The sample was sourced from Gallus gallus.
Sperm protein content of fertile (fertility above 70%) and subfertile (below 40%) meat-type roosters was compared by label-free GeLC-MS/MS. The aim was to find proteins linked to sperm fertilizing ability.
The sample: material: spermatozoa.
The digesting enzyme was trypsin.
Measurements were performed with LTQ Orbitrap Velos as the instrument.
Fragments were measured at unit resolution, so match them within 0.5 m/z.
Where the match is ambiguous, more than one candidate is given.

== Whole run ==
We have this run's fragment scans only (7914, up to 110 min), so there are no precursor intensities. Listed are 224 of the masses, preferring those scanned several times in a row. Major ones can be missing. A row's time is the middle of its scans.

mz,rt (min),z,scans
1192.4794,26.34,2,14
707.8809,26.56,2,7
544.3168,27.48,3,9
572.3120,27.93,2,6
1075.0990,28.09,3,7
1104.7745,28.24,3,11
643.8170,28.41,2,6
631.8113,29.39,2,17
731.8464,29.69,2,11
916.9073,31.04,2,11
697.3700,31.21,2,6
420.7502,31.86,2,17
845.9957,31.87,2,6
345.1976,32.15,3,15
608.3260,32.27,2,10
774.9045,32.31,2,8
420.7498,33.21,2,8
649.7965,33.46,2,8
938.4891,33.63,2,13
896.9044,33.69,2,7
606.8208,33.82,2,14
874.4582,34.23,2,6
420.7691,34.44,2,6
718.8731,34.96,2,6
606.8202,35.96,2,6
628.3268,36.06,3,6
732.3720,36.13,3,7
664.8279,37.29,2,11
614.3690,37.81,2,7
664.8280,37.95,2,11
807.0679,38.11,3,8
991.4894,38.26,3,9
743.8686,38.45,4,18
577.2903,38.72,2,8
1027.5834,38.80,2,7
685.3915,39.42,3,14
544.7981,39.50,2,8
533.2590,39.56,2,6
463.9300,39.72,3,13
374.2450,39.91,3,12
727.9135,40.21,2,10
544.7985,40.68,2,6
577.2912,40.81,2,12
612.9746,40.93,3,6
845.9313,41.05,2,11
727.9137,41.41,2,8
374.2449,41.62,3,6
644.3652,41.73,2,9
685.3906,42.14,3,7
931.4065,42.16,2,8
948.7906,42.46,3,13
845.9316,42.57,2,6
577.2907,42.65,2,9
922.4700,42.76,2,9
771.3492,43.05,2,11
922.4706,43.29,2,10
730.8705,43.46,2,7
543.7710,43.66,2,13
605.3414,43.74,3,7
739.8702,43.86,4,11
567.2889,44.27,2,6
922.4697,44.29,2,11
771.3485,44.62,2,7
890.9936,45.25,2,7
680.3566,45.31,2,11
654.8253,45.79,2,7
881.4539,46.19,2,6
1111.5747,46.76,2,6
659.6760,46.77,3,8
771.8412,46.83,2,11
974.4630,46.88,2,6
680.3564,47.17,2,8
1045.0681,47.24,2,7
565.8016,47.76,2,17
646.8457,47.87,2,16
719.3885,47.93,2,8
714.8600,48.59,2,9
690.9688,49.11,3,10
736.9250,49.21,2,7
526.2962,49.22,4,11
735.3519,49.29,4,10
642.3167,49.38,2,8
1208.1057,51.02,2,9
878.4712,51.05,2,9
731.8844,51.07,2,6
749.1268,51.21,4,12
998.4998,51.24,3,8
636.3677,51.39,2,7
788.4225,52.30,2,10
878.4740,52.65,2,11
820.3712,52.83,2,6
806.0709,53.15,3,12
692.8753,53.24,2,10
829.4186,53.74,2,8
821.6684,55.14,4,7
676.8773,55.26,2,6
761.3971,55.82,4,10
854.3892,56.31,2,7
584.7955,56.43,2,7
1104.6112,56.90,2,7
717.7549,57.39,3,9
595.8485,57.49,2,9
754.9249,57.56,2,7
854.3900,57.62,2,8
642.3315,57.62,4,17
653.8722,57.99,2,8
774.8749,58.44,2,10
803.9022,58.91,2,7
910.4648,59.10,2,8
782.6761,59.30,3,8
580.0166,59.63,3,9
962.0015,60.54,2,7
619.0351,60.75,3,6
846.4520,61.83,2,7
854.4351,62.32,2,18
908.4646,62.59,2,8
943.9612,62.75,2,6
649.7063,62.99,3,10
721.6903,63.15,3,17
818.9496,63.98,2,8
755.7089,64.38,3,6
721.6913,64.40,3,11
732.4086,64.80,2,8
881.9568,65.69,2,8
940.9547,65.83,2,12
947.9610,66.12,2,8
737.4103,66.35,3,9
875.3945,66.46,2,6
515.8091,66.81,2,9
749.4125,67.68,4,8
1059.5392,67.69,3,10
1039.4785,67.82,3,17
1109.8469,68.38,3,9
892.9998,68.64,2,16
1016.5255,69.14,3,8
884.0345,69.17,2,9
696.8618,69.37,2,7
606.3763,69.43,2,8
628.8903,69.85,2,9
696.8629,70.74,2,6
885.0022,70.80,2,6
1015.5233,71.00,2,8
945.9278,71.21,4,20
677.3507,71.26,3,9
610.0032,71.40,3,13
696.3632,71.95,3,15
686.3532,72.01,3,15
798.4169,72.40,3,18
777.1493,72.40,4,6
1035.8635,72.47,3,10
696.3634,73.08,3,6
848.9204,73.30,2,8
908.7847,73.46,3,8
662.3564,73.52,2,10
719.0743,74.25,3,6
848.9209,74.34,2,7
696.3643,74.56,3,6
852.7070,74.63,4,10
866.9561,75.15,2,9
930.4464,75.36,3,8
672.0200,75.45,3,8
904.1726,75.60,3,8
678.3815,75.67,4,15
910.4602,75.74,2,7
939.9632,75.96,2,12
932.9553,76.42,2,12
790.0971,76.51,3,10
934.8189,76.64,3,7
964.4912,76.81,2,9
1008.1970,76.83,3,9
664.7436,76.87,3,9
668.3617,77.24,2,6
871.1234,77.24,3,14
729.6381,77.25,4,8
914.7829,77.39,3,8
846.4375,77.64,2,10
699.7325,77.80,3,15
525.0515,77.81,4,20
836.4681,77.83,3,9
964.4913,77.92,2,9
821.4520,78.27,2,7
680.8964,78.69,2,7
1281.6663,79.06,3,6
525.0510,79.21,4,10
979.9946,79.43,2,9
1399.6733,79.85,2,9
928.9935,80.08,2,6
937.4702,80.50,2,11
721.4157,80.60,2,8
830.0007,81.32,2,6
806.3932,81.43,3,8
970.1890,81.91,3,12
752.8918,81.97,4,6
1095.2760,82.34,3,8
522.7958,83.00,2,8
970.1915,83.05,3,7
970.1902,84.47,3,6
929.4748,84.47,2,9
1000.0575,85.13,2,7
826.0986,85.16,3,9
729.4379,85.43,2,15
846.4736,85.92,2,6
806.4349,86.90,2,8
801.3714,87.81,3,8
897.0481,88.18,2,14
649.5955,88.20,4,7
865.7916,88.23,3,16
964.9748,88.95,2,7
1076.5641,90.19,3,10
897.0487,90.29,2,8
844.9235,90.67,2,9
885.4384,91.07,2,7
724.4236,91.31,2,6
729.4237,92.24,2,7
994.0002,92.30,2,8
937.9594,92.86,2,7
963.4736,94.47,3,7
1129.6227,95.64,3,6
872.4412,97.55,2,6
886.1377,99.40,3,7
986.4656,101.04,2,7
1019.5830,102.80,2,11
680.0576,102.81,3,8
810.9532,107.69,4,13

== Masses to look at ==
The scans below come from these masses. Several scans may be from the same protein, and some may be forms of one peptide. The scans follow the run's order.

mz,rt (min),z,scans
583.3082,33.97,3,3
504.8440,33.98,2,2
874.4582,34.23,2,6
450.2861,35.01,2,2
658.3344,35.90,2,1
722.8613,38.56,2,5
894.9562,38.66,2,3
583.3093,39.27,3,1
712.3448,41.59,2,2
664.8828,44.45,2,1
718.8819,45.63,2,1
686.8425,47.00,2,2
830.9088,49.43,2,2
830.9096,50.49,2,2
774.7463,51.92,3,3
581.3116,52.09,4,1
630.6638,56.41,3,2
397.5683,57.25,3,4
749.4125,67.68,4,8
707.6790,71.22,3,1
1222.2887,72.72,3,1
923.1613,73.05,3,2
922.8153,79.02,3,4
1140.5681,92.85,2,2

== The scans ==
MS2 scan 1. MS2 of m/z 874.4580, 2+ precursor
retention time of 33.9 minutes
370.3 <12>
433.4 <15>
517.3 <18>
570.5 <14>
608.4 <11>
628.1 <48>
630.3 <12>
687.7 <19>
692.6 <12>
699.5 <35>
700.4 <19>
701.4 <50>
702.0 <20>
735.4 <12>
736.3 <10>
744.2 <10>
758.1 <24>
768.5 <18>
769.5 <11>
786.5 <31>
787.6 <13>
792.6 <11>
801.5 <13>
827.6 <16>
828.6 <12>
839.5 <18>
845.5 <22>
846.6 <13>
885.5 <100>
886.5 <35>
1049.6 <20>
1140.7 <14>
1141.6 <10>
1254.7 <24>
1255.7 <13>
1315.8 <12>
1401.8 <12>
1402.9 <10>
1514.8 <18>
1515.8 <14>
Call: IYRHESVPSANFLSK
Certainty: almost certain
Source protein: Leukocyte surface antigen CD47 (CD47, A0A8V0XHV1)
Explained peaks: 608.4: y5+; 1049.6: y10+; 1315.8: y12+; 433.4: b3+; 570.5: b4+; 699.5: b5+; 786.5: b6+; 885.5: b7+; 1140.7: b10+; 1254.7: b11+; 628.1: b11++; 1401.8: b12+; 701.4: b12++; 1514.8: b13+; 758.1: b13++; 801.5: b14++; 845.5: y8-H2O+; 768.5: b6-H2O+; 700.4: b5+ M+1; 787.6: b6+ M+1; 886.5: b7+ M+1; 1141.6: b10+ M+1; 1255.7: b11+ M+1; 1402.9: b12+ M+1; 1515.8: b13+ M+1

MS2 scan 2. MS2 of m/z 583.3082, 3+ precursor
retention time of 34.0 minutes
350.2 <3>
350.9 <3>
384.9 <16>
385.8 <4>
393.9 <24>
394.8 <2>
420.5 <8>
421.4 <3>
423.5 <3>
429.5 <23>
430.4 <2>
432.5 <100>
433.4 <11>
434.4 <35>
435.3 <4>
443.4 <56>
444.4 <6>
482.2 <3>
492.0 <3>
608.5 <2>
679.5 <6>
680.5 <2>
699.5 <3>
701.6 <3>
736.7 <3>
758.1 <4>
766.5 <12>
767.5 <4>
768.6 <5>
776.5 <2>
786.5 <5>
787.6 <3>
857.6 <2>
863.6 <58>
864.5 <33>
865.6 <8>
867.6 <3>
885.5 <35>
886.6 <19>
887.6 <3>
Same neutral mass as scan 1, at another charge and at about the same time. The peaks in common include that scan's b5+, b6+, b7+, b12++, b13++ and y5+.
Call: IYRHESVPSANFLSK
Certainty: almost certain
Source protein: Leukocyte surface antigen CD47 (CD47, A0A8V0XHV1)
Explained peaks: 608.5: y5+; 679.5: y6+; 766.5: y7+; 863.6: y8+; 432.5: y8++; 699.5: b5+; 786.5: b6+; 393.9: b6++; 885.5: b7+; 443.4: b7++; 492.0: b8++; 701.6: b12++; 758.1: b13++; 768.6: b6-H2O+; 384.9: b6-H2O++; 434.4: b7-H2O++; 680.5: y6+ M+1; 767.5: y7+ M+1; 787.6: b6+ M+1; 864.5: y8+ M+1; 886.6: b7+ M+1

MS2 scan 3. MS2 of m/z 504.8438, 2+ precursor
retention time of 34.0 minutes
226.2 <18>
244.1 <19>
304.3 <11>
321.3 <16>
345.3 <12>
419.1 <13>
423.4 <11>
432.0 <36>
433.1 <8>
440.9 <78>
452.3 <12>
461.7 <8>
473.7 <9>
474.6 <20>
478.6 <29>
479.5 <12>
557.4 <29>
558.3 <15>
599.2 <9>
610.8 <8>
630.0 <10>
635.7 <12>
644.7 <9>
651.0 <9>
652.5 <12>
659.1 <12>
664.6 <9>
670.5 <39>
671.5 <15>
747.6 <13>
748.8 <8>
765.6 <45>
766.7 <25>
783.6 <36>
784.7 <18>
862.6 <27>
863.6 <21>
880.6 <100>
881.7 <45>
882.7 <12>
Call: KPLIVLTPK
Certainty: almost certain
Source protein: 2-oxoglutarate dehydrogenase-like, mitochondrial (OGDHL, A0A8V0YAD5)
Explained peaks: 244.1: y2+; 345.3: y3+; 557.4: y5+; 670.5: y6+; 783.6: y7+; 880.6: y8+; 440.9: y8++; 226.2: b2+; 452.3: b4+; 664.6: b6+; 765.6: b7+; 862.6: b8+; 652.5: y6-H2O+; 321.3: b3-H2O+; 747.6: b7-H2O+; 432.0: b8++ or y8-H2O++; 671.5: y6+ M+1; 766.7: b7+ M+1; 784.7: y7+ M+1; 881.7: y8+ M+1

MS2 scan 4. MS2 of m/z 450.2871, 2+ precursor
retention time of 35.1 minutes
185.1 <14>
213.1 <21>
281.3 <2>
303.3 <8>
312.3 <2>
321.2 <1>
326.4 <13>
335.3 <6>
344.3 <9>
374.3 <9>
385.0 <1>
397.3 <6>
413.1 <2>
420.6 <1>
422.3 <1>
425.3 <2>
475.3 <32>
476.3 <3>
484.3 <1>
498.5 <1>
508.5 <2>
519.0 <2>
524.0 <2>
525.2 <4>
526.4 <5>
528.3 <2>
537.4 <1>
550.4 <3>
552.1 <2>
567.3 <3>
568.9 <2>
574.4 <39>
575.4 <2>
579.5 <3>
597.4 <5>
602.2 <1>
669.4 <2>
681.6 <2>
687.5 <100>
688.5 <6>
Call: LVIVTAGAR
Certainty: almost certain
Source protein: L-lactate dehydrogenase A chain (LDHA, P00340)
Explained peaks: 303.3: y3+; 374.3: y4+; 475.3: y5+; 574.4: y6+; 687.5: y7+; 344.3: y7++; 213.1: b2+; 326.4: b3+; 425.3: b4+; 526.4: b5+; 597.4: b6+; 669.4: y7-H2O+; 335.3: y7-H2O++; 508.5: b5-H2O+; 579.5: b6-H2O+; 185.1: a2+; 476.3: y5+ M+1; 575.4: y6+ M+1; 688.5: y7+ M+1

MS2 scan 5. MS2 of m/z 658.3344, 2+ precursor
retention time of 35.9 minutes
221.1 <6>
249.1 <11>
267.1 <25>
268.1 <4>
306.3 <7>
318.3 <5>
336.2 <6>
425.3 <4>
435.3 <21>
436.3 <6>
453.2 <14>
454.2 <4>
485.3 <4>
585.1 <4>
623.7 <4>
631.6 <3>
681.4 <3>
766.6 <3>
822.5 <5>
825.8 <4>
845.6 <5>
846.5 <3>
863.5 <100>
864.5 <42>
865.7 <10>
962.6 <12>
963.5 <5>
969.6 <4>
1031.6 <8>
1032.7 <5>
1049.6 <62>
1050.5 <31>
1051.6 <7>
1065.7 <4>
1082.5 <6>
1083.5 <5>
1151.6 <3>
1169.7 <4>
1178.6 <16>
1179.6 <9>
Relative to scan 1, the neutral mass is about 432.25 Da lighter. Shared peaks include that scan's y10+. Moved by the same mass: scan 1's b5+ to 267.1 (b2+ here), b7+ to 453.2 (b4+ here), b11+ to 822.5 (b8+ here), b12+ to 969.6 (b9+ here), b13+ to 1082.5 (b10+ here).
Call: HESVPSANFLSK
Certainty: almost certain
Source protein: Leukocyte surface antigen CD47 (CD47, A0A8V0XHV1)
Explained peaks: 766.6: y7+; 863.5: y8+; 962.6: y9+; 1049.6: y10+; 1178.6: y11+; 267.1: b2+; 453.2: b4+; 822.5: b8+; 969.6: b9+; 1082.5: b10+; 1169.7: b11+; 845.6: y8-H2O+; 1031.6: y10-H2O+; 249.1: b2-H2O+; 336.2: b3-H2O+; 435.3: b4-H2O+; 1065.7: b10-NH3+; 1151.6: b11-H2O+; 425.3: a4+; 436.3: b4-H2O+ M+1; 454.2: b4+ M+1; 864.5: y8+ M+1; 963.5: y9+ M+1; 1050.5: y10+ M+1; 1083.5: b10+ M+1; 1179.6: y11+ M+1

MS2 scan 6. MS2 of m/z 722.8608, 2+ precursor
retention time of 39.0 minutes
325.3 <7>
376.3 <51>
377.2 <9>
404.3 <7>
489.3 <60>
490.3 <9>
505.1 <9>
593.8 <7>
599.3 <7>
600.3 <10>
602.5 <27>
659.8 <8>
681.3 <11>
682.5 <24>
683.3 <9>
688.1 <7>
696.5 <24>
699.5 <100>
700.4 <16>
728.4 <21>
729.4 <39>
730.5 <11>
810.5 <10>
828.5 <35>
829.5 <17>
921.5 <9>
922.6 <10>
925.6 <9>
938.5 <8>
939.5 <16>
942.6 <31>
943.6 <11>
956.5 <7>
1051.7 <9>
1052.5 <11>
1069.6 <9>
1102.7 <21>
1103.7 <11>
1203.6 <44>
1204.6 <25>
Call: QLTC(cam)NEPILSNR
Certainty: almost certain
Source protein: Phosphatidylethanolamine-binding protein 1 (PEBP1, A0A8V0ZTA5)
Explained peaks: 376.3: y3+; 489.3: y4+; 602.5: y5+; 699.5: y6+; 828.5: y7+; 942.6: y8+; 1102.7: y9+; 1203.6: y10+; 956.5: b8+; 1069.6: b9+; 682.5: y6-NH3+; 810.5: y7-H2O+; 925.6: y8-NH3+; 325.3: b3-H2O+; 599.3: b5-H2O+; 600.3: b5-NH3+; 728.4: b6-H2O+; 729.4: b6-NH3+; 938.5: b8-H2O+; 939.5: b8-NH3+; 1051.7: b9-H2O+; 1052.5: b9-NH3+; 377.2: y3+ M+1; 490.3: y4+ M+1; 683.3: y6-NH3+ M+1; 700.4: y6+ M+1; 730.5: b6-NH3+ M+1; 829.5: y7+ M+1; 943.6: y8+ M+1; 1103.7: y9+ M+1; 1204.6: y10+ M+1

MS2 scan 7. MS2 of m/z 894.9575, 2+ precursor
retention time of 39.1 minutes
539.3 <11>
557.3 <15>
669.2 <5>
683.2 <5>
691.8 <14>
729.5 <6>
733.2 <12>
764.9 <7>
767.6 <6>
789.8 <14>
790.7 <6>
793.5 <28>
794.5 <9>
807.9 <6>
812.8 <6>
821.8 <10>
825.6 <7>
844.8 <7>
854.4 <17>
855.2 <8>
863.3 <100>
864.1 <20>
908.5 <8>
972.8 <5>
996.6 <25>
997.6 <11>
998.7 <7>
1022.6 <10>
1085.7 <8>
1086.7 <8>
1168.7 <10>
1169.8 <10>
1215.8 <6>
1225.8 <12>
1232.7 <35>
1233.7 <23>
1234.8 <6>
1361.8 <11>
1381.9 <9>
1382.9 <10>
Call: KAVEEPLNDTKGVM(ox)LE
Certainty: almost certain
Source protein: Leukocyte surface antigen CD47 (CD47, A0A8V0XHV1)
Explained peaks: 793.5: y7+; 908.5: y8+; 1022.6: y9+; 1232.7: y11+; 1361.8: y12+; 557.3: b5+; 767.6: b7+; 996.6: b9+; 1225.8: b11+; 1381.9: b13+; 821.8: b15++; 1215.8: y11-NH3+; 539.3: b5-H2O+; 794.5: y7+ M+1; 997.6: b9+ M+1; 1233.7: y11+ M+1

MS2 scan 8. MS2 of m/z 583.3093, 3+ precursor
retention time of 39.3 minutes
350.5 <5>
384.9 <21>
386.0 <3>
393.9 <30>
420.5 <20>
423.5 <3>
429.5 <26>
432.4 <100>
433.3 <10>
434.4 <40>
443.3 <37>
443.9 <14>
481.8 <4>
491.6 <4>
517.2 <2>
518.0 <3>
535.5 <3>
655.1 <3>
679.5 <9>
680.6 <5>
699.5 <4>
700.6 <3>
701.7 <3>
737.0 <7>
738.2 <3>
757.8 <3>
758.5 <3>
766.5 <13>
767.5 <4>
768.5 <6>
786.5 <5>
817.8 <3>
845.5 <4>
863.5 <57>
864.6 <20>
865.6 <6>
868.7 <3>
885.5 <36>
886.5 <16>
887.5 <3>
Same precursor as scan 2, but 5 min later. Recurring here: that scan's b6+, b6++, b7+, b7++, y6+, y7+, y8+ and y8++.
Call: IYRHESVPSANFLSK
Certainty: almost certain
Source protein: Leukocyte surface antigen CD47 (CD47, A0A8V0XHV1)
Explained peaks: 679.5: y6+; 766.5: y7+; 863.5: y8+; 432.4: y8++; 481.8: y9++; 699.5: b5+; 786.5: b6+; 393.9: b6++; 885.5: b7+; 443.3: b7++; 535.5: b9++; 845.5: y8-H2O+; 768.5: b6-H2O+; 384.9: b6-H2O++; 434.4: b7-H2O++; 680.6: y6+ M+1; 767.5: y7+ M+1; 864.6: y8+ M+1; 886.5: b7+ M+1

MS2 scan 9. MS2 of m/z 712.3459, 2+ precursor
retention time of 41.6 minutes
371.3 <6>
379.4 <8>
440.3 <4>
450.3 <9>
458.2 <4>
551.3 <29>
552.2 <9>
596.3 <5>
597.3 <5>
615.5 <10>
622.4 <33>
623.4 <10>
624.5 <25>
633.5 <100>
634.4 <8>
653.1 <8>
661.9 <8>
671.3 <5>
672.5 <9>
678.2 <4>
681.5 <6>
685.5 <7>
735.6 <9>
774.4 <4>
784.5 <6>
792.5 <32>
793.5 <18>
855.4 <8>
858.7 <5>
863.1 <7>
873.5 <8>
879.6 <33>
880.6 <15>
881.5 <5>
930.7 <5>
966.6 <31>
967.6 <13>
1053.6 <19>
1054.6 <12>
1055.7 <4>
Call: TGPDSSSGLATAGFR
Certainty: almost certain
Source protein: Tektin (MAFIP, E1C2N5)
Explained peaks: 379.4: y3+; 450.3: y4+; 551.3: y5+; 622.4: y6+; 735.6: y7+; 792.5: y8+; 879.6: y9+; 966.6: y10+; 1053.6: y11+; 633.5: y13++; 661.9: y14++; 371.3: b4+; 458.2: b5+; 873.5: b10+; 624.5: y13-H2O++; 671.3: b8-H2O+; 784.5: b9-H2O+; 855.4: b10-H2O+; 552.2: y5+ M+1; 623.4: y6+ M+1; 793.5: y8+ M+1; 880.6: y9+ M+1; 967.6: y10+ M+1; 1054.6: y11+ M+1

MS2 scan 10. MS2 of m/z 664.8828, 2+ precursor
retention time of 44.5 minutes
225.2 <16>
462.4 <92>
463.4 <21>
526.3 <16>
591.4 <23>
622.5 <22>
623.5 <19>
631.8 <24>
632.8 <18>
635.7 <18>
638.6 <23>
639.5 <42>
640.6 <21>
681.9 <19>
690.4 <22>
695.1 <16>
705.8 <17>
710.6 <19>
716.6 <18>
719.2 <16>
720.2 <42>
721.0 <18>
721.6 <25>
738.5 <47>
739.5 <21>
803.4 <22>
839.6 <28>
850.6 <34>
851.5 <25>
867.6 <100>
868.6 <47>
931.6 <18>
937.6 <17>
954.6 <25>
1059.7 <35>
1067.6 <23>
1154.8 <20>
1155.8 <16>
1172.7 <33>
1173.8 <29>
Call: RLQQLVESLSR
Certainty: almost certain
Source protein: Calaxin (EFCAB1, A0A8V0XEJ2)
Explained peaks: 462.4: y4+; 591.4: y5+; 690.4: y6+; 803.4: y7+; 931.6: y8+; 1059.7: y9+; 1172.7: y10+; 526.3: b4+; 639.5: b5+; 738.5: b6+; 867.6: b7+; 954.6: b8+; 1067.6: b9+; 1154.8: b10+; 622.5: b5-NH3+; 850.6: b7-NH3+; 937.6: b8-NH3+; 839.6: a7+; 463.4: y4+ M+1; 640.6: b5+ M+1; 739.5: b6+ M+1; 868.6: b7+ M+1; 1155.8: b10+ M+1; 1173.8: y10+ M+1

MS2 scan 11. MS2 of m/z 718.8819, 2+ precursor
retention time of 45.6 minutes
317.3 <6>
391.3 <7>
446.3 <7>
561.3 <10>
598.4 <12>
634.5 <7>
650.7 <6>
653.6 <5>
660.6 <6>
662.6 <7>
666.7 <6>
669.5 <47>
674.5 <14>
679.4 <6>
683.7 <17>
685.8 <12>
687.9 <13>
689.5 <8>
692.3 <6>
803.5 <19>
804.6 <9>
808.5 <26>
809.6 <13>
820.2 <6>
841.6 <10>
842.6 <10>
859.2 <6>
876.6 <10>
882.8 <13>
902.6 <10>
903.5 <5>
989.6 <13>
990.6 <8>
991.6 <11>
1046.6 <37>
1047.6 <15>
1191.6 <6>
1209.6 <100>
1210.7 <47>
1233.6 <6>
Call: VKYGSVEIDELGK
Certainty: almost certain
Source protein: Phosphatidylethanolamine-binding protein 1 (PEBP1, A0A8V0ZTA5)
Explained peaks: 317.3: y3+; 446.3: y4+; 561.3: y5+; 674.5: y6+; 803.5: y7+; 902.6: y8+; 989.6: y9+; 1046.6: y10+; 1209.6: y11+; 669.5: y12++; 391.3: b3+; 634.5: b6+; 876.6: b8+; 991.6: b9+; 1233.6: b11+; 1191.6: y11-H2O+; 804.6: y7+ M+1; 903.5: y8+ M+1; 990.6: y9+ M+1; 1047.6: y10+ M+1; 1210.7: y11+ M+1

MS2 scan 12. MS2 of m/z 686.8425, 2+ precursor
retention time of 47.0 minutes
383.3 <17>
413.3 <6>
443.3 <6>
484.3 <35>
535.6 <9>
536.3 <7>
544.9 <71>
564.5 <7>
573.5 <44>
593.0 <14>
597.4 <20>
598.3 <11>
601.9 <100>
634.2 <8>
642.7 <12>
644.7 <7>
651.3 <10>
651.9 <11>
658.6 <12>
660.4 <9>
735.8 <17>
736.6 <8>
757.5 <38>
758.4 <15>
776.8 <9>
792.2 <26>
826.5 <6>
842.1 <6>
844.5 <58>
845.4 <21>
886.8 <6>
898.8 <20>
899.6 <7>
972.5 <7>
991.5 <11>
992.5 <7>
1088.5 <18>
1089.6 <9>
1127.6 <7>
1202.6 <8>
Call: GLGGPFSC(cam)LTHAR
Certainty: almost certain
Source protein: Glutaryl-CoA dehydrogenase, mitochondrial (GCDH, A0A8V0X9H4)
Explained peaks: 383.3: y3+; 484.3: y4+; 597.4: y5+; 757.5: y6+; 844.5: y7+; 991.5: y8+; 1088.5: y9+; 544.9: y9++; 573.5: y10++; 1202.6: y11+; 601.9: y11++; 658.6: y12++; 826.5: y7-H2O+; 593.0: y11-H2O++; 972.5: b10-H2O+; 845.4: y7+ M+1; 992.5: y8+ M+1; 1089.6: y9+ M+1

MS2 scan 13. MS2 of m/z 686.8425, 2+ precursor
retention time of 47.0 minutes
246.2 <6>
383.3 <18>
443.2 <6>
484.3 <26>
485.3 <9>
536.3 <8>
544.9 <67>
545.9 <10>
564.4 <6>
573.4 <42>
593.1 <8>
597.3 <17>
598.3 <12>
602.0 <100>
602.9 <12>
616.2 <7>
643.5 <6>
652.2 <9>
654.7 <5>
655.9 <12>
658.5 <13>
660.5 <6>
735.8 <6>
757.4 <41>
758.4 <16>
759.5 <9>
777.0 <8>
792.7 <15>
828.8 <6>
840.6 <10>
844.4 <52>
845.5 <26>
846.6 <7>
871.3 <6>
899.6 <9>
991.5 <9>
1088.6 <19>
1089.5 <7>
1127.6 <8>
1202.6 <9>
The same precursor as scan 12 and at about the same time. Shared peaks include scan 12's y7+, y8+, y9+, y9++, y10++, y11+, y11++ and y12++.
Call: GLGGPFSC(cam)LTHAR
Certainty: almost certain
Source protein: Glutaryl-CoA dehydrogenase, mitochondrial (GCDH, A0A8V0X9H4)
Explained peaks: 246.2: y2+; 383.3: y3+; 484.3: y4+; 597.3: y5+; 757.4: y6+; 844.4: y7+; 991.5: y8+; 1088.6: y9+; 544.9: y9++; 573.4: y10++; 1202.6: y11+; 602.0: y11++; 658.5: y12++; 616.2: b7+; 1127.6: b11+; 871.3: b9-H2O+; 485.3: y4+ M+1; 758.4: y6+ M+1; 845.5: y7+ M+1; 1089.5: y9+ M+1

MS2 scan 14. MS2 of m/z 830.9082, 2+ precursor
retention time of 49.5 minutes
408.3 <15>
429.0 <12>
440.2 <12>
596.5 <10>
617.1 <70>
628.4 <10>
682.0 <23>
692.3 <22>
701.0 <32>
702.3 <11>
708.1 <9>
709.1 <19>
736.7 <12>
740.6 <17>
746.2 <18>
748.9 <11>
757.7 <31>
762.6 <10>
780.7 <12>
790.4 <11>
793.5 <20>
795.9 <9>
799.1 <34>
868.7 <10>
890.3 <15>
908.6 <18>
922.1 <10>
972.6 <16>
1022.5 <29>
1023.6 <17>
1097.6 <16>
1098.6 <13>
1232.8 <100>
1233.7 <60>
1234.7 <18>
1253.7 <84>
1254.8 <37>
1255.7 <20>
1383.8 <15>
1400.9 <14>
Compared with scan 7, this peptide measures about 128.10 Da lighter. Shared peaks include scan 7's y7+, y8+, y9+ and y11+. Moved by the same mass, divided by the ion's charge: scan 7's b11+ to 1097.6 (b10+ here), b13+ to 1253.7 (b12+ here), b15++ to 757.7 (b14++ here).
Call: AVEEPLNDTKGVM(ox)LE
Certainty: almost certain
Source protein: Leukocyte surface antigen CD47 (CD47, A0A8V0XHV1)
Explained peaks: 408.3: y3+; 793.5: y7+; 908.6: y8+; 1022.5: y9+; 1232.8: y11+; 617.1: y11++; 746.2: y13++; 1097.6: b10+; 1253.7: b12+; 1400.9: b13+; 701.0: b13++; 757.7: b14++; 1383.8: b13-NH3+; 1023.6: y9+ M+1; 1098.6: b10+ M+1; 1233.7: y11+ M+1; 1254.8: b12+ M+1

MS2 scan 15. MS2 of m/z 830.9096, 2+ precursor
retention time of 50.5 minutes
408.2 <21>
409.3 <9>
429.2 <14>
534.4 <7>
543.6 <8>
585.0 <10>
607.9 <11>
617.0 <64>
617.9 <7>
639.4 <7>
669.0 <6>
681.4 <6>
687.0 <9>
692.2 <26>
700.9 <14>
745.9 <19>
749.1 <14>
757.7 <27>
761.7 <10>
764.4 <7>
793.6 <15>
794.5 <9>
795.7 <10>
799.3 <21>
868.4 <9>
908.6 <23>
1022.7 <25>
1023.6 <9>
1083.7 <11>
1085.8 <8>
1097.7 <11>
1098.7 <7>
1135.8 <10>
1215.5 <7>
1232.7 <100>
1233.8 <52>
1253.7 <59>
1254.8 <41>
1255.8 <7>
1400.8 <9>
Same precursor as scan 14. The peaks in common include that scan's b14++, y3+, y7+, y8+, y9+, y11+, y11++ and y13++.
Call: AVEEPLNDTKGVM(ox)LE
Certainty: almost certain
Source protein: Leukocyte surface antigen CD47 (CD47, A0A8V0XHV1)
Explained peaks: 408.2: y3+; 793.6: y7+; 908.6: y8+; 1022.7: y9+; 1135.8: y10+; 1232.7: y11+; 617.0: y11++; 681.4: y12++; 745.9: y13++; 795.7: y14++; 429.2: b4+; 639.4: b6+; 868.4: b8+; 1097.7: b10+; 1253.7: b12+; 1400.8: b13+; 700.9: b13++; 757.7: b14++; 1215.5: y11-NH3+; 607.9: y11-H2O++; 794.5: y7+ M+1; 1023.6: y9+ M+1; 1098.7: b10+ M+1; 1233.8: y11+ M+1; 1254.8: b12+ M+1

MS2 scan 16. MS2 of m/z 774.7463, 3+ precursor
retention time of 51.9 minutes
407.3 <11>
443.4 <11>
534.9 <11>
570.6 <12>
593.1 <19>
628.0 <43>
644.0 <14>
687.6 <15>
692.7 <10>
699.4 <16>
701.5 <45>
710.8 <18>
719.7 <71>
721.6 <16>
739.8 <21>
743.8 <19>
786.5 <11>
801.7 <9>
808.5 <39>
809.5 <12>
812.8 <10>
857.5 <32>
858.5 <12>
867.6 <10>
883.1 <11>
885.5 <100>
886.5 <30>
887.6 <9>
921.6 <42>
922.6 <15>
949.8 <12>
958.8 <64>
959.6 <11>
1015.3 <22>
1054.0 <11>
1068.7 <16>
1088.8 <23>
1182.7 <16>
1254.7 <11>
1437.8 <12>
Against scan 8, this peptide measures about 574.31 Da heavier. Recurring here: that scan's b5+, b6+, b7+ and b7++. Moved by the same mass, divided by the ion's charge: scan 8's y8+ to 1437.8 (y13+ here), y8++ to 719.7 (y13++ here).
Call: IYRHESVPSANFLSKADLFK
Certainty: almost certain
Source protein: Leukocyte surface antigen CD47 (CD47, A0A8V0XHV1)
Explained peaks: 407.3: y3+; 721.6: y6+; 808.5: y7+; 921.6: y8+; 1068.7: y9+; 1182.7: y10+; 1437.8: y13+; 719.7: y13++; 812.8: y15++; 699.4: b5+; 786.5: b6+; 885.5: b7+; 443.4: b7++; 1254.7: b11+; 628.0: b11++; 701.5: b12++; 801.7: b14++; 958.8: b17++; 1015.3: b18++; 1088.8: b19++; 857.5: a7+; 534.9: y9++ or b14+++; 809.5: y7+ M+1; 886.5: b7+ M+1; 922.6: y8+ M+1

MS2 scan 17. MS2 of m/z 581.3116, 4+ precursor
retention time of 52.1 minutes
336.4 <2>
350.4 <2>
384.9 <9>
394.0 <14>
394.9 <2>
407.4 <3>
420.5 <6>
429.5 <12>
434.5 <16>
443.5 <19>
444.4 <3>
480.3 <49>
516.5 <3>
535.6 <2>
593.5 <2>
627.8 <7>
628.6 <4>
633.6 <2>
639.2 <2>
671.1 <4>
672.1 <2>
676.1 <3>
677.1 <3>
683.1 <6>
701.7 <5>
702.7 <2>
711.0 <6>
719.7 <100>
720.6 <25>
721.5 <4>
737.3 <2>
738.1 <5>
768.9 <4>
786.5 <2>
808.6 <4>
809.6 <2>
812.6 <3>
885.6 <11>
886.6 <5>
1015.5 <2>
Same neutral mass as scan 16, in a different charge state and at about the same time. Shared peaks include that scan's b6+, b7+, b7++, b12++, y3+, y7+, y13++ and y15++.
Call: IYRHESVPSANFLSKADLFK
Certainty: almost certain
Source protein: Leukocyte surface antigen CD47 (CD47, A0A8V0XHV1)
Explained peaks: 407.4: y3+; 808.6: y7+; 671.1: y12++; 719.7: y13++; 480.3: y13+++; 768.9: y14++; 812.6: y15++; 786.5: b6+; 394.0: b6++; 885.6: b7+; 443.5: b7++; 701.7: b12++; 384.9: b6-H2O++; 434.5: b7-H2O++; 809.6: y7+ M+1; 886.6: b7+ M+1

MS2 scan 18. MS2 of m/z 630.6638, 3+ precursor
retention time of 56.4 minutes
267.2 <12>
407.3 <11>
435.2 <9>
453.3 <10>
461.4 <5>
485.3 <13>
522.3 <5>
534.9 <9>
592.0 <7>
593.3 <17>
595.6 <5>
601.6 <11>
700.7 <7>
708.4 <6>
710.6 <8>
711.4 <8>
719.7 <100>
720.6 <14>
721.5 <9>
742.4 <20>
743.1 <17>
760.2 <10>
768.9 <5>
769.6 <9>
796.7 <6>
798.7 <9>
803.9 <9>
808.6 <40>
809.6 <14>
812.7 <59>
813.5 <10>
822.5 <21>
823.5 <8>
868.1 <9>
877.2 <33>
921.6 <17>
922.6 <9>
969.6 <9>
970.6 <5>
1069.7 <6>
Relative to scan 16, the neutral mass is about 432.25 Da lighter. Shared peaks include scan 16's y3+, y7+, y8+, y13++ and y15++. Shifted by that mass, divided by the ion's charge: that scan's b5+ to 267.2 (b2+ here), b7+ to 453.3 (b4+ here), b11+ to 822.5 (b8+ here), b12++ to 485.3 (b9++ here), b17++ to 742.4 (b14++ here).
Call: HESVPSANFLSKADLFK
Certainty: almost certain
Source protein: Leukocyte surface antigen CD47 (CD47, A0A8V0XHV1)
Explained peaks: 407.3: y3+; 593.3: y5+; 808.6: y7+; 921.6: y8+; 461.4: y8++; 534.9: y9++; 592.0: y10++; 719.7: y13++; 768.9: y14++; 812.7: y15++; 877.2: y16++; 267.2: b2+; 453.3: b4+; 708.4: b7+; 822.5: b8+; 969.6: b9+; 485.3: b9++; 742.4: b14++; 710.6: y13-H2O++; 760.2: y14-H2O++; 868.1: y16-H2O++; 435.2: b4-H2O+; 809.6: y7+ M+1; 823.5: b8+ M+1; 922.6: y8+ M+1; 970.6: b9+ M+1

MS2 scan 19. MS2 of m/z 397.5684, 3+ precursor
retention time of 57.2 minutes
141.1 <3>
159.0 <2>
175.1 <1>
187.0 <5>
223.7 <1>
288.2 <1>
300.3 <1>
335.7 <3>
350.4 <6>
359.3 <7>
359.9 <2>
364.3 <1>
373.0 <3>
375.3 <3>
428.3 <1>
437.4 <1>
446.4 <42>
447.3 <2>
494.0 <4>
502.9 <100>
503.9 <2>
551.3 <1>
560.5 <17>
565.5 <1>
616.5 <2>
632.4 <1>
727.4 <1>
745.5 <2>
Call: ADLFKGIASLR
Certainty: almost certain
Source protein: Leukocyte surface antigen CD47 (CD47, A0A8V0XHV1)
Explained peaks: 375.3: y3+; 373.0: y7++; 502.9: y9++; 335.7: y9+++; 560.5: y10++; 187.0: b2+; 632.4: b6+; 745.5: b7+; 494.0: y9-H2O++; 446.4: y4+ or y8++

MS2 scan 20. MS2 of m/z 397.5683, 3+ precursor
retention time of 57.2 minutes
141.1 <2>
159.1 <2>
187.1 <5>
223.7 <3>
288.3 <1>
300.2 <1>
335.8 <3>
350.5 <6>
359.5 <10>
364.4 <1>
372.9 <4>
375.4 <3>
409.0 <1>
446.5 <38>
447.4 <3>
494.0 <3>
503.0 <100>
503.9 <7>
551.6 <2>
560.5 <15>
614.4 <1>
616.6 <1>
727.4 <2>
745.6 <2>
Same precursor as scan 19 and at about the same time. Recurring here: scan 19's b2+, b7+, y3+, y7++, y9++, y9+++ and y10++.
Call: ADLFKGIASLR
Certainty: almost certain
Source protein: Leukocyte surface antigen CD47 (CD47, A0A8V0XHV1)
Explained peaks: 375.4: y3+; 223.7: y4++; 616.6: y6+; 372.9: y7++; 503.0: y9++; 335.8: y9+++; 560.5: y10++; 187.1: b2+; 745.6: b7+; 494.0: y9-H2O++; 446.5: y4+ or y8++

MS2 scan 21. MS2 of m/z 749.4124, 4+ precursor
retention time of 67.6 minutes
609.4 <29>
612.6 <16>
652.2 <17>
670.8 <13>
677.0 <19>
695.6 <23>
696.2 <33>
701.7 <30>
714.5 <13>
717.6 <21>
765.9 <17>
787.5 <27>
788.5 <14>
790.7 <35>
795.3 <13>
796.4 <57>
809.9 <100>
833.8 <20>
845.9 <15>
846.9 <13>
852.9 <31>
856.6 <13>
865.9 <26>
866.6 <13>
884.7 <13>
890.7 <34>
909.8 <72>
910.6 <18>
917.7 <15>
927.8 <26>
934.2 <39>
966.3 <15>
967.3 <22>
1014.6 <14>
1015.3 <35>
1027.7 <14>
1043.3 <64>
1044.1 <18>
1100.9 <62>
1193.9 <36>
Call: PVELGLWDGPLSLSEVEQKPAHPLRVK
Certainty: almost certain
Source protein: Phosphatidylethanolamine-binding protein 1 (PEBP1, A0A8V0ZTA5)
Explained peaks: 612.6: y5+; 917.7: y8+; 652.2: y11++; 701.7: y12++; 765.9: y13++; 809.9: y14++; 909.8: y16++; 966.3: y17++; 1014.6: y18++; 677.0: y18+++; 1043.3: y19++; 696.2: y19+++; 1100.9: y20++; 1193.9: y21++; 796.4: y21+++; 852.9: y23+++; 890.7: y24+++; 609.4: b6+; 1027.7: y9-H2O+; 795.3: b7+ or b22+++

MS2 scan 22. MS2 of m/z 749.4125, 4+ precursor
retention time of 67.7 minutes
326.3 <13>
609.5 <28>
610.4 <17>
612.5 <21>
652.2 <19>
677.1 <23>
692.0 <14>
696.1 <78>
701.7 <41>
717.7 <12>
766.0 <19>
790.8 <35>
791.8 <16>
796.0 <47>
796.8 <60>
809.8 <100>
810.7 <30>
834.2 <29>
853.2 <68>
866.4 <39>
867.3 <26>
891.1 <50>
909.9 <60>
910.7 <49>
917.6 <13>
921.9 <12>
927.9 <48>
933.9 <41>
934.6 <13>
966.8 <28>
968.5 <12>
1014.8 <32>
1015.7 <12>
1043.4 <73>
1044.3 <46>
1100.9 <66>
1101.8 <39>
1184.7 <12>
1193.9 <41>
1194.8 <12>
Same precursor as scan 21 and at about the same time. The peaks in common include scan 21's y16++, y18++, y18+++, y19++, y19+++, y20++, y21++ and y23+++.
Call: PVELGLWDGPLSLSEVEQKPAHPLRVK
Certainty: almost certain
Source protein: Phosphatidylethanolamine-binding protein 1 (PEBP1, A0A8V0ZTA5)
Explained peaks: 612.5: y5+; 917.6: y8+; 652.2: y11++; 701.7: y12++; 766.0: y13++; 809.8: y14++; 866.4: y15++; 909.9: y16++; 1014.8: y18++; 677.1: y18+++; 1043.4: y19++; 696.1: y19+++; 1100.9: y20++; 1193.9: y21++; 834.2: y22+++; 853.2: y23+++; 933.9: y25+++; 326.3: b3+; 609.5: b6+; 1184.7: y21-H2O++

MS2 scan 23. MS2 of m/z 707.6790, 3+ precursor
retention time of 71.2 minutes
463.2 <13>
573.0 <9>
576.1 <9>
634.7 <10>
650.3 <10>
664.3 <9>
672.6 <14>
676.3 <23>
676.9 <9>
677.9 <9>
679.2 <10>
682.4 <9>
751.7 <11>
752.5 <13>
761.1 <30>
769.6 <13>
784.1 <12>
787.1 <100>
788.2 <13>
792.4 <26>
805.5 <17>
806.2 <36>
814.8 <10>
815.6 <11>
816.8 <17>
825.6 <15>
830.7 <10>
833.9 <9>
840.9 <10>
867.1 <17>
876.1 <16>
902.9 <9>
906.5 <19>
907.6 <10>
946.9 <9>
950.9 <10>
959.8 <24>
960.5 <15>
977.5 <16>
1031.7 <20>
Call: ALDATEVPYAIATDNLQC(cam)R
Certainty: almost certain
Source protein: Tektin (MAFIP, E1C2N5)
Explained peaks: 463.2: y3+; 805.5: y6+; 906.5: y7+; 977.5: y8+; 761.1: y13++; 825.6: y14++; 876.1: y15++; 1031.7: b10+; 682.4: b7-H2O+; 960.5: b9+ or y8-NH3+; 907.6: y7+ M+1

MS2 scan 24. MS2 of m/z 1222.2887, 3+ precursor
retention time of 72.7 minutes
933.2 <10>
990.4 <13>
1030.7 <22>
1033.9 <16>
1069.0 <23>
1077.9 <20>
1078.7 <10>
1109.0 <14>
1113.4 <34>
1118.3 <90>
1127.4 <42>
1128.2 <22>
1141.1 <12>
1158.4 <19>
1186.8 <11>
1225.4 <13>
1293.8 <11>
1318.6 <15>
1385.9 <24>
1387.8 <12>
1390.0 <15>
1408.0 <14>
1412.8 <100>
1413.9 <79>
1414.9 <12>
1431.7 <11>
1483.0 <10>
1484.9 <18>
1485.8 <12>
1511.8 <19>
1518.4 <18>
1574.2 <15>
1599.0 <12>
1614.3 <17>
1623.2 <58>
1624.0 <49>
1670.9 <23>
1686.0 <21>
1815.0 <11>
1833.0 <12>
Call: LGIHPLSC(pam)HGWIVGEHGDSSVPVWSGVNVAGVSLK
Certainty: less likely
Source protein: L-lactate dehydrogenase A chain (LDHA, P00340), if the peptide is right
Explained peaks: 1030.7: y11+; 1412.8: y14+; 1599.0: y16+; 1686.0: y17+; 1623.2: y31++; 1128.2: y32+++; 1385.9: b12+; 1484.9: b13+; 1670.9: b15+; 933.2: b17++; 1077.9: b20++; 1127.4: b21++; 1225.4: b23++; 1118.3: b21-H2O++; 1318.6: b24++ or y26++; 1413.9: y14+ M+1; 1485.8: b13+ M+1

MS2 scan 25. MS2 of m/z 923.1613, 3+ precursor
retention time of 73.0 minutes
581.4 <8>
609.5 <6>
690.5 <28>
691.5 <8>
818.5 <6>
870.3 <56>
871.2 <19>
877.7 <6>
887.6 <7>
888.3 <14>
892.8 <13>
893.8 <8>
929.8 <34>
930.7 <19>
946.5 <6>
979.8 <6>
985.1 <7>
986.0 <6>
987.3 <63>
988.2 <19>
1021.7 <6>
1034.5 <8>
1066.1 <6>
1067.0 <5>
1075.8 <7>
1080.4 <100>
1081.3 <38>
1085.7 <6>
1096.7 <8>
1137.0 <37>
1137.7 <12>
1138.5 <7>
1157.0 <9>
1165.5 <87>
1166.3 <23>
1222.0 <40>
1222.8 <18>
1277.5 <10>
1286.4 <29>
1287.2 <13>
Against scan 21, the neutral mass is about 227.16 Da lighter. The peaks in common include scan 21's b6+. Moved by the same mass, divided by the ion's charge: that scan's y8+ to 690.5 (y6+ here), y19++ to 929.8 (y17++ here), y20++ to 987.3 (y18++ here), y21++ to 1080.4 (y19++ here).
Call: PVELGLWDGPLSLSEVEQKPAHPLR
Certainty: highly likely
Source protein: Phosphatidylethanolamine-binding protein 1 (PEBP1, A0A8V0ZTA5)
Explained peaks: 690.5: y6+; 818.5: y7+; 946.5: y8+; 1075.8: y9+; 929.8: y17++; 987.3: y18++; 1080.4: y19++; 1137.0: y20++; 1165.5: y21++; 1222.0: y22++; 1286.4: y23++; 609.5: b6+; 581.4: a6+; 691.5: y6+ M+1

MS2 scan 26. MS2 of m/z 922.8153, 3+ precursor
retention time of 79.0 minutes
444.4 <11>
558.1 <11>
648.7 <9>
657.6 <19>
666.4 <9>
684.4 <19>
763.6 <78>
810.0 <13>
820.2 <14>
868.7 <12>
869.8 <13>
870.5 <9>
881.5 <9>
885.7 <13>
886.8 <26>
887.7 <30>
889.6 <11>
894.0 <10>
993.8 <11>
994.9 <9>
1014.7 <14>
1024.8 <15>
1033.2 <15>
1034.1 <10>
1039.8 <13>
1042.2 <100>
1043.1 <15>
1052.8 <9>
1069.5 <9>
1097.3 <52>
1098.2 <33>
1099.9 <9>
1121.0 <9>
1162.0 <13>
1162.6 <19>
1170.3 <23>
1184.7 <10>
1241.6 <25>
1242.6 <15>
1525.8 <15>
Call: NSLLKQPSEEDPDEGIKDLVDIALK
Certainty: almost certain
Source protein: Calaxin (EFCAB1, A0A8V0XEJ2)
Explained peaks: 444.4: y4+; 886.8: y8+; 1014.7: y9+; 1184.7: y11+; 657.6: y12++; 1525.8: y14+; 763.6: y14++; 885.7: y16++; 993.8: y18++; 1042.2: y19++; 1170.3: y21++; 684.4: b6+; 1241.6: b11+; 648.7: y12-H2O++; 1033.2: y19-H2O++; 1097.3: y20-H2O++; 666.4: b6-H2O+ or b18+++; 1162.0: b21++ or y21-NH3++; 1242.6: b11+ M+1

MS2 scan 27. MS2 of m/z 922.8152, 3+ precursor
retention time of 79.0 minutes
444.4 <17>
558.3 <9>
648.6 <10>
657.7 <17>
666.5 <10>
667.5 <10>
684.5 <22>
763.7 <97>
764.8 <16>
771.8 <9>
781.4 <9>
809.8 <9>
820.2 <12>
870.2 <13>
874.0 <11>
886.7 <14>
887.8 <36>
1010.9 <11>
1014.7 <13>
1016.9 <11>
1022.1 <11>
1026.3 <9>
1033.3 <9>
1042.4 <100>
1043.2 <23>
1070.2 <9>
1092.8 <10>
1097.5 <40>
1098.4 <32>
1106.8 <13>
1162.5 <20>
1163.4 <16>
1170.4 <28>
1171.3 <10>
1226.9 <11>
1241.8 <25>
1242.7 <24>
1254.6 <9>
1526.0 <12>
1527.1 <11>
Same precursor as scan 26 and at about the same time. The peaks in common include that scan's y4+, y8+, y9+, y12++, y14+, y14++, y19++ and y21++.
Call: NSLLKQPSEEDPDEGIKDLVDIALK
Certainty: almost certain
Source protein: Calaxin (EFCAB1, A0A8V0XEJ2)
Explained peaks: 444.4: y4+; 886.7: y8+; 1014.7: y9+; 657.7: y12++; 1526.0: y14+; 763.7: y14++; 1042.4: y19++; 1170.4: y21++; 1226.9: y22++; 684.5: b6+; 1241.8: b11+; 1162.5: b21++; 1254.6: b23++; 648.6: y12-H2O++; 1033.3: y19-H2O++; 1242.7: b11+ M+1; 1527.1: y14+ M+1

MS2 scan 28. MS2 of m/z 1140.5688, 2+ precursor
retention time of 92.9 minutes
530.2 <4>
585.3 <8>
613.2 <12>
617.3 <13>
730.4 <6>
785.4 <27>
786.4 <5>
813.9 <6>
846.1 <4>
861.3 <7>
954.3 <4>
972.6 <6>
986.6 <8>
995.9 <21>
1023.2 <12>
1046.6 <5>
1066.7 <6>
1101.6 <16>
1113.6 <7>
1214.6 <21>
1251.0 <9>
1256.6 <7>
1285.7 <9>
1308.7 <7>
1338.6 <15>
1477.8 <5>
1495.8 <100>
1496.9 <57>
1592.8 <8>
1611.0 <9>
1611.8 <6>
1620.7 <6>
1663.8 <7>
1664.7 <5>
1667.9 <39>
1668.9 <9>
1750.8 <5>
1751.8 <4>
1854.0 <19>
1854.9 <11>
Call: AAFHWGDPLALEELLSPEER
Certainty: almost certain
Source protein: Glutaryl-CoA dehydrogenase, mitochondrial (GCDH, A0A8V0X9H4)
Explained peaks: 530.2: y4+; 617.3: y5+; 730.4: y6+; 972.6: y8+; 1101.6: y9+; 1214.6: y10+; 1285.7: y11+; 1495.8: y13+; 1611.0: y14+; 1667.9: y15+; 1854.0: y16+; 995.9: y17++; 613.2: b5+; 785.4: b7+; 1066.7: b10+; 1308.7: b12+; 1663.8: b15+; 1750.8: b16+; 1477.8: y13-H2O+; 1592.8: y14-H2O+; 585.3: a5+; 786.4: b7+ M+1; 1496.9: y13+ M+1; 1664.7: b15+ M+1; 1668.9: y15+ M+1; 1751.8: b16+ M+1; 1854.9: y16+ M+1

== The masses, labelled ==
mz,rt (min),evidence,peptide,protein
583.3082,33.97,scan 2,IYRHESVPSANFLSK,CD47
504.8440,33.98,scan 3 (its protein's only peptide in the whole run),KPLIVLTPK,OGDHL (rests on one peptide)
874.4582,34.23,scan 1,IYRHESVPSANFLSK,CD47
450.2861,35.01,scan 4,LVIVTAGAR,LDHA
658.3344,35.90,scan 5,HESVPSANFLSK,CD47
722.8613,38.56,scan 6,QLTC(cam)NEPILSNR,PEBP1
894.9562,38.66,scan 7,KAVEEPLNDTKGVM(ox)LE,CD47
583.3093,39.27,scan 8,IYRHESVPSANFLSK,CD47
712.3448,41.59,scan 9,TGPDSSSGLATAGFR,MAFIP
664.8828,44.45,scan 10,RLQQLVESLSR,EFCAB1
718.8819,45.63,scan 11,VKYGSVEIDELGK,PEBP1
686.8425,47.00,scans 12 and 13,GLGGPFSC(cam)LTHAR,GCDH
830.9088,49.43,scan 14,AVEEPLNDTKGVM(ox)LE,CD47
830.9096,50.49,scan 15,AVEEPLNDTKGVM(ox)LE,CD47
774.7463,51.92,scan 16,IYRHESVPSANFLSKADLFK,CD47
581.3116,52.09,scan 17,IYRHESVPSANFLSKADLFK,CD47
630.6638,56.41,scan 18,HESVPSANFLSKADLFK,CD47
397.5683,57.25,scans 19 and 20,ADLFKGIASLR,CD47
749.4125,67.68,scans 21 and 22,PVELGLWDGPLSLSEVEQKPAHPLRVK,PEBP1
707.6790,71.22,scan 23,ALDATEVPYAIATDNLQC(cam)R,MAFIP
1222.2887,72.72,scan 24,LGIHPLSC(pam)HGWIVGEHGDSSVPVWSGVNVAGVSLK (only a guess),"LDHA, if the peptide is right"
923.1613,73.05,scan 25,PVELGLWDGPLSLSEVEQKPAHPLR,PEBP1
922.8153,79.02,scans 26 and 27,NSLLKQPSEEDPDEGIKDLVDIALK,EFCAB1
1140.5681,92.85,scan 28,AAFHWGDPLALEELLSPEER,GCDH

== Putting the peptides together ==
- Scans 1, 2, 5, 7, 8, 14, 15, 16, 17, 18, 19 and 20: 7 peptides of Leukocyte surface antigen CD47 (CD47, A0A8V0XHV1). These scans cover residues 75-100 and 317-332 of its 332 residues.
- Scans 6, 11, 21, 22 and 25: 4 peptides of Phosphatidylethanolamine-binding protein 1 (PEBP1, A0A8V0ZTA5). These scans cover residues 2-39 and 130-141 of its 187 residues.
- Scans 9 and 23: 2 peptides of Tektin (MAFIP, E1C2N5). These scans cover residues 43-57 and 151-169 of its 457 residues.
- Scans 10, 26 and 27: 2 peptides of Calaxin (EFCAB1, A0A8V0XEJ2). These scans cover residues 27-37 and 153-177 of its 272 residues.
- Scans 12, 13 and 28: 2 peptides of Glutaryl-CoA dehydrogenase, mitochondrial (GCDH, A0A8V0X9H4). These scans cover residues 28-47 and 265-277 of its 517 residues.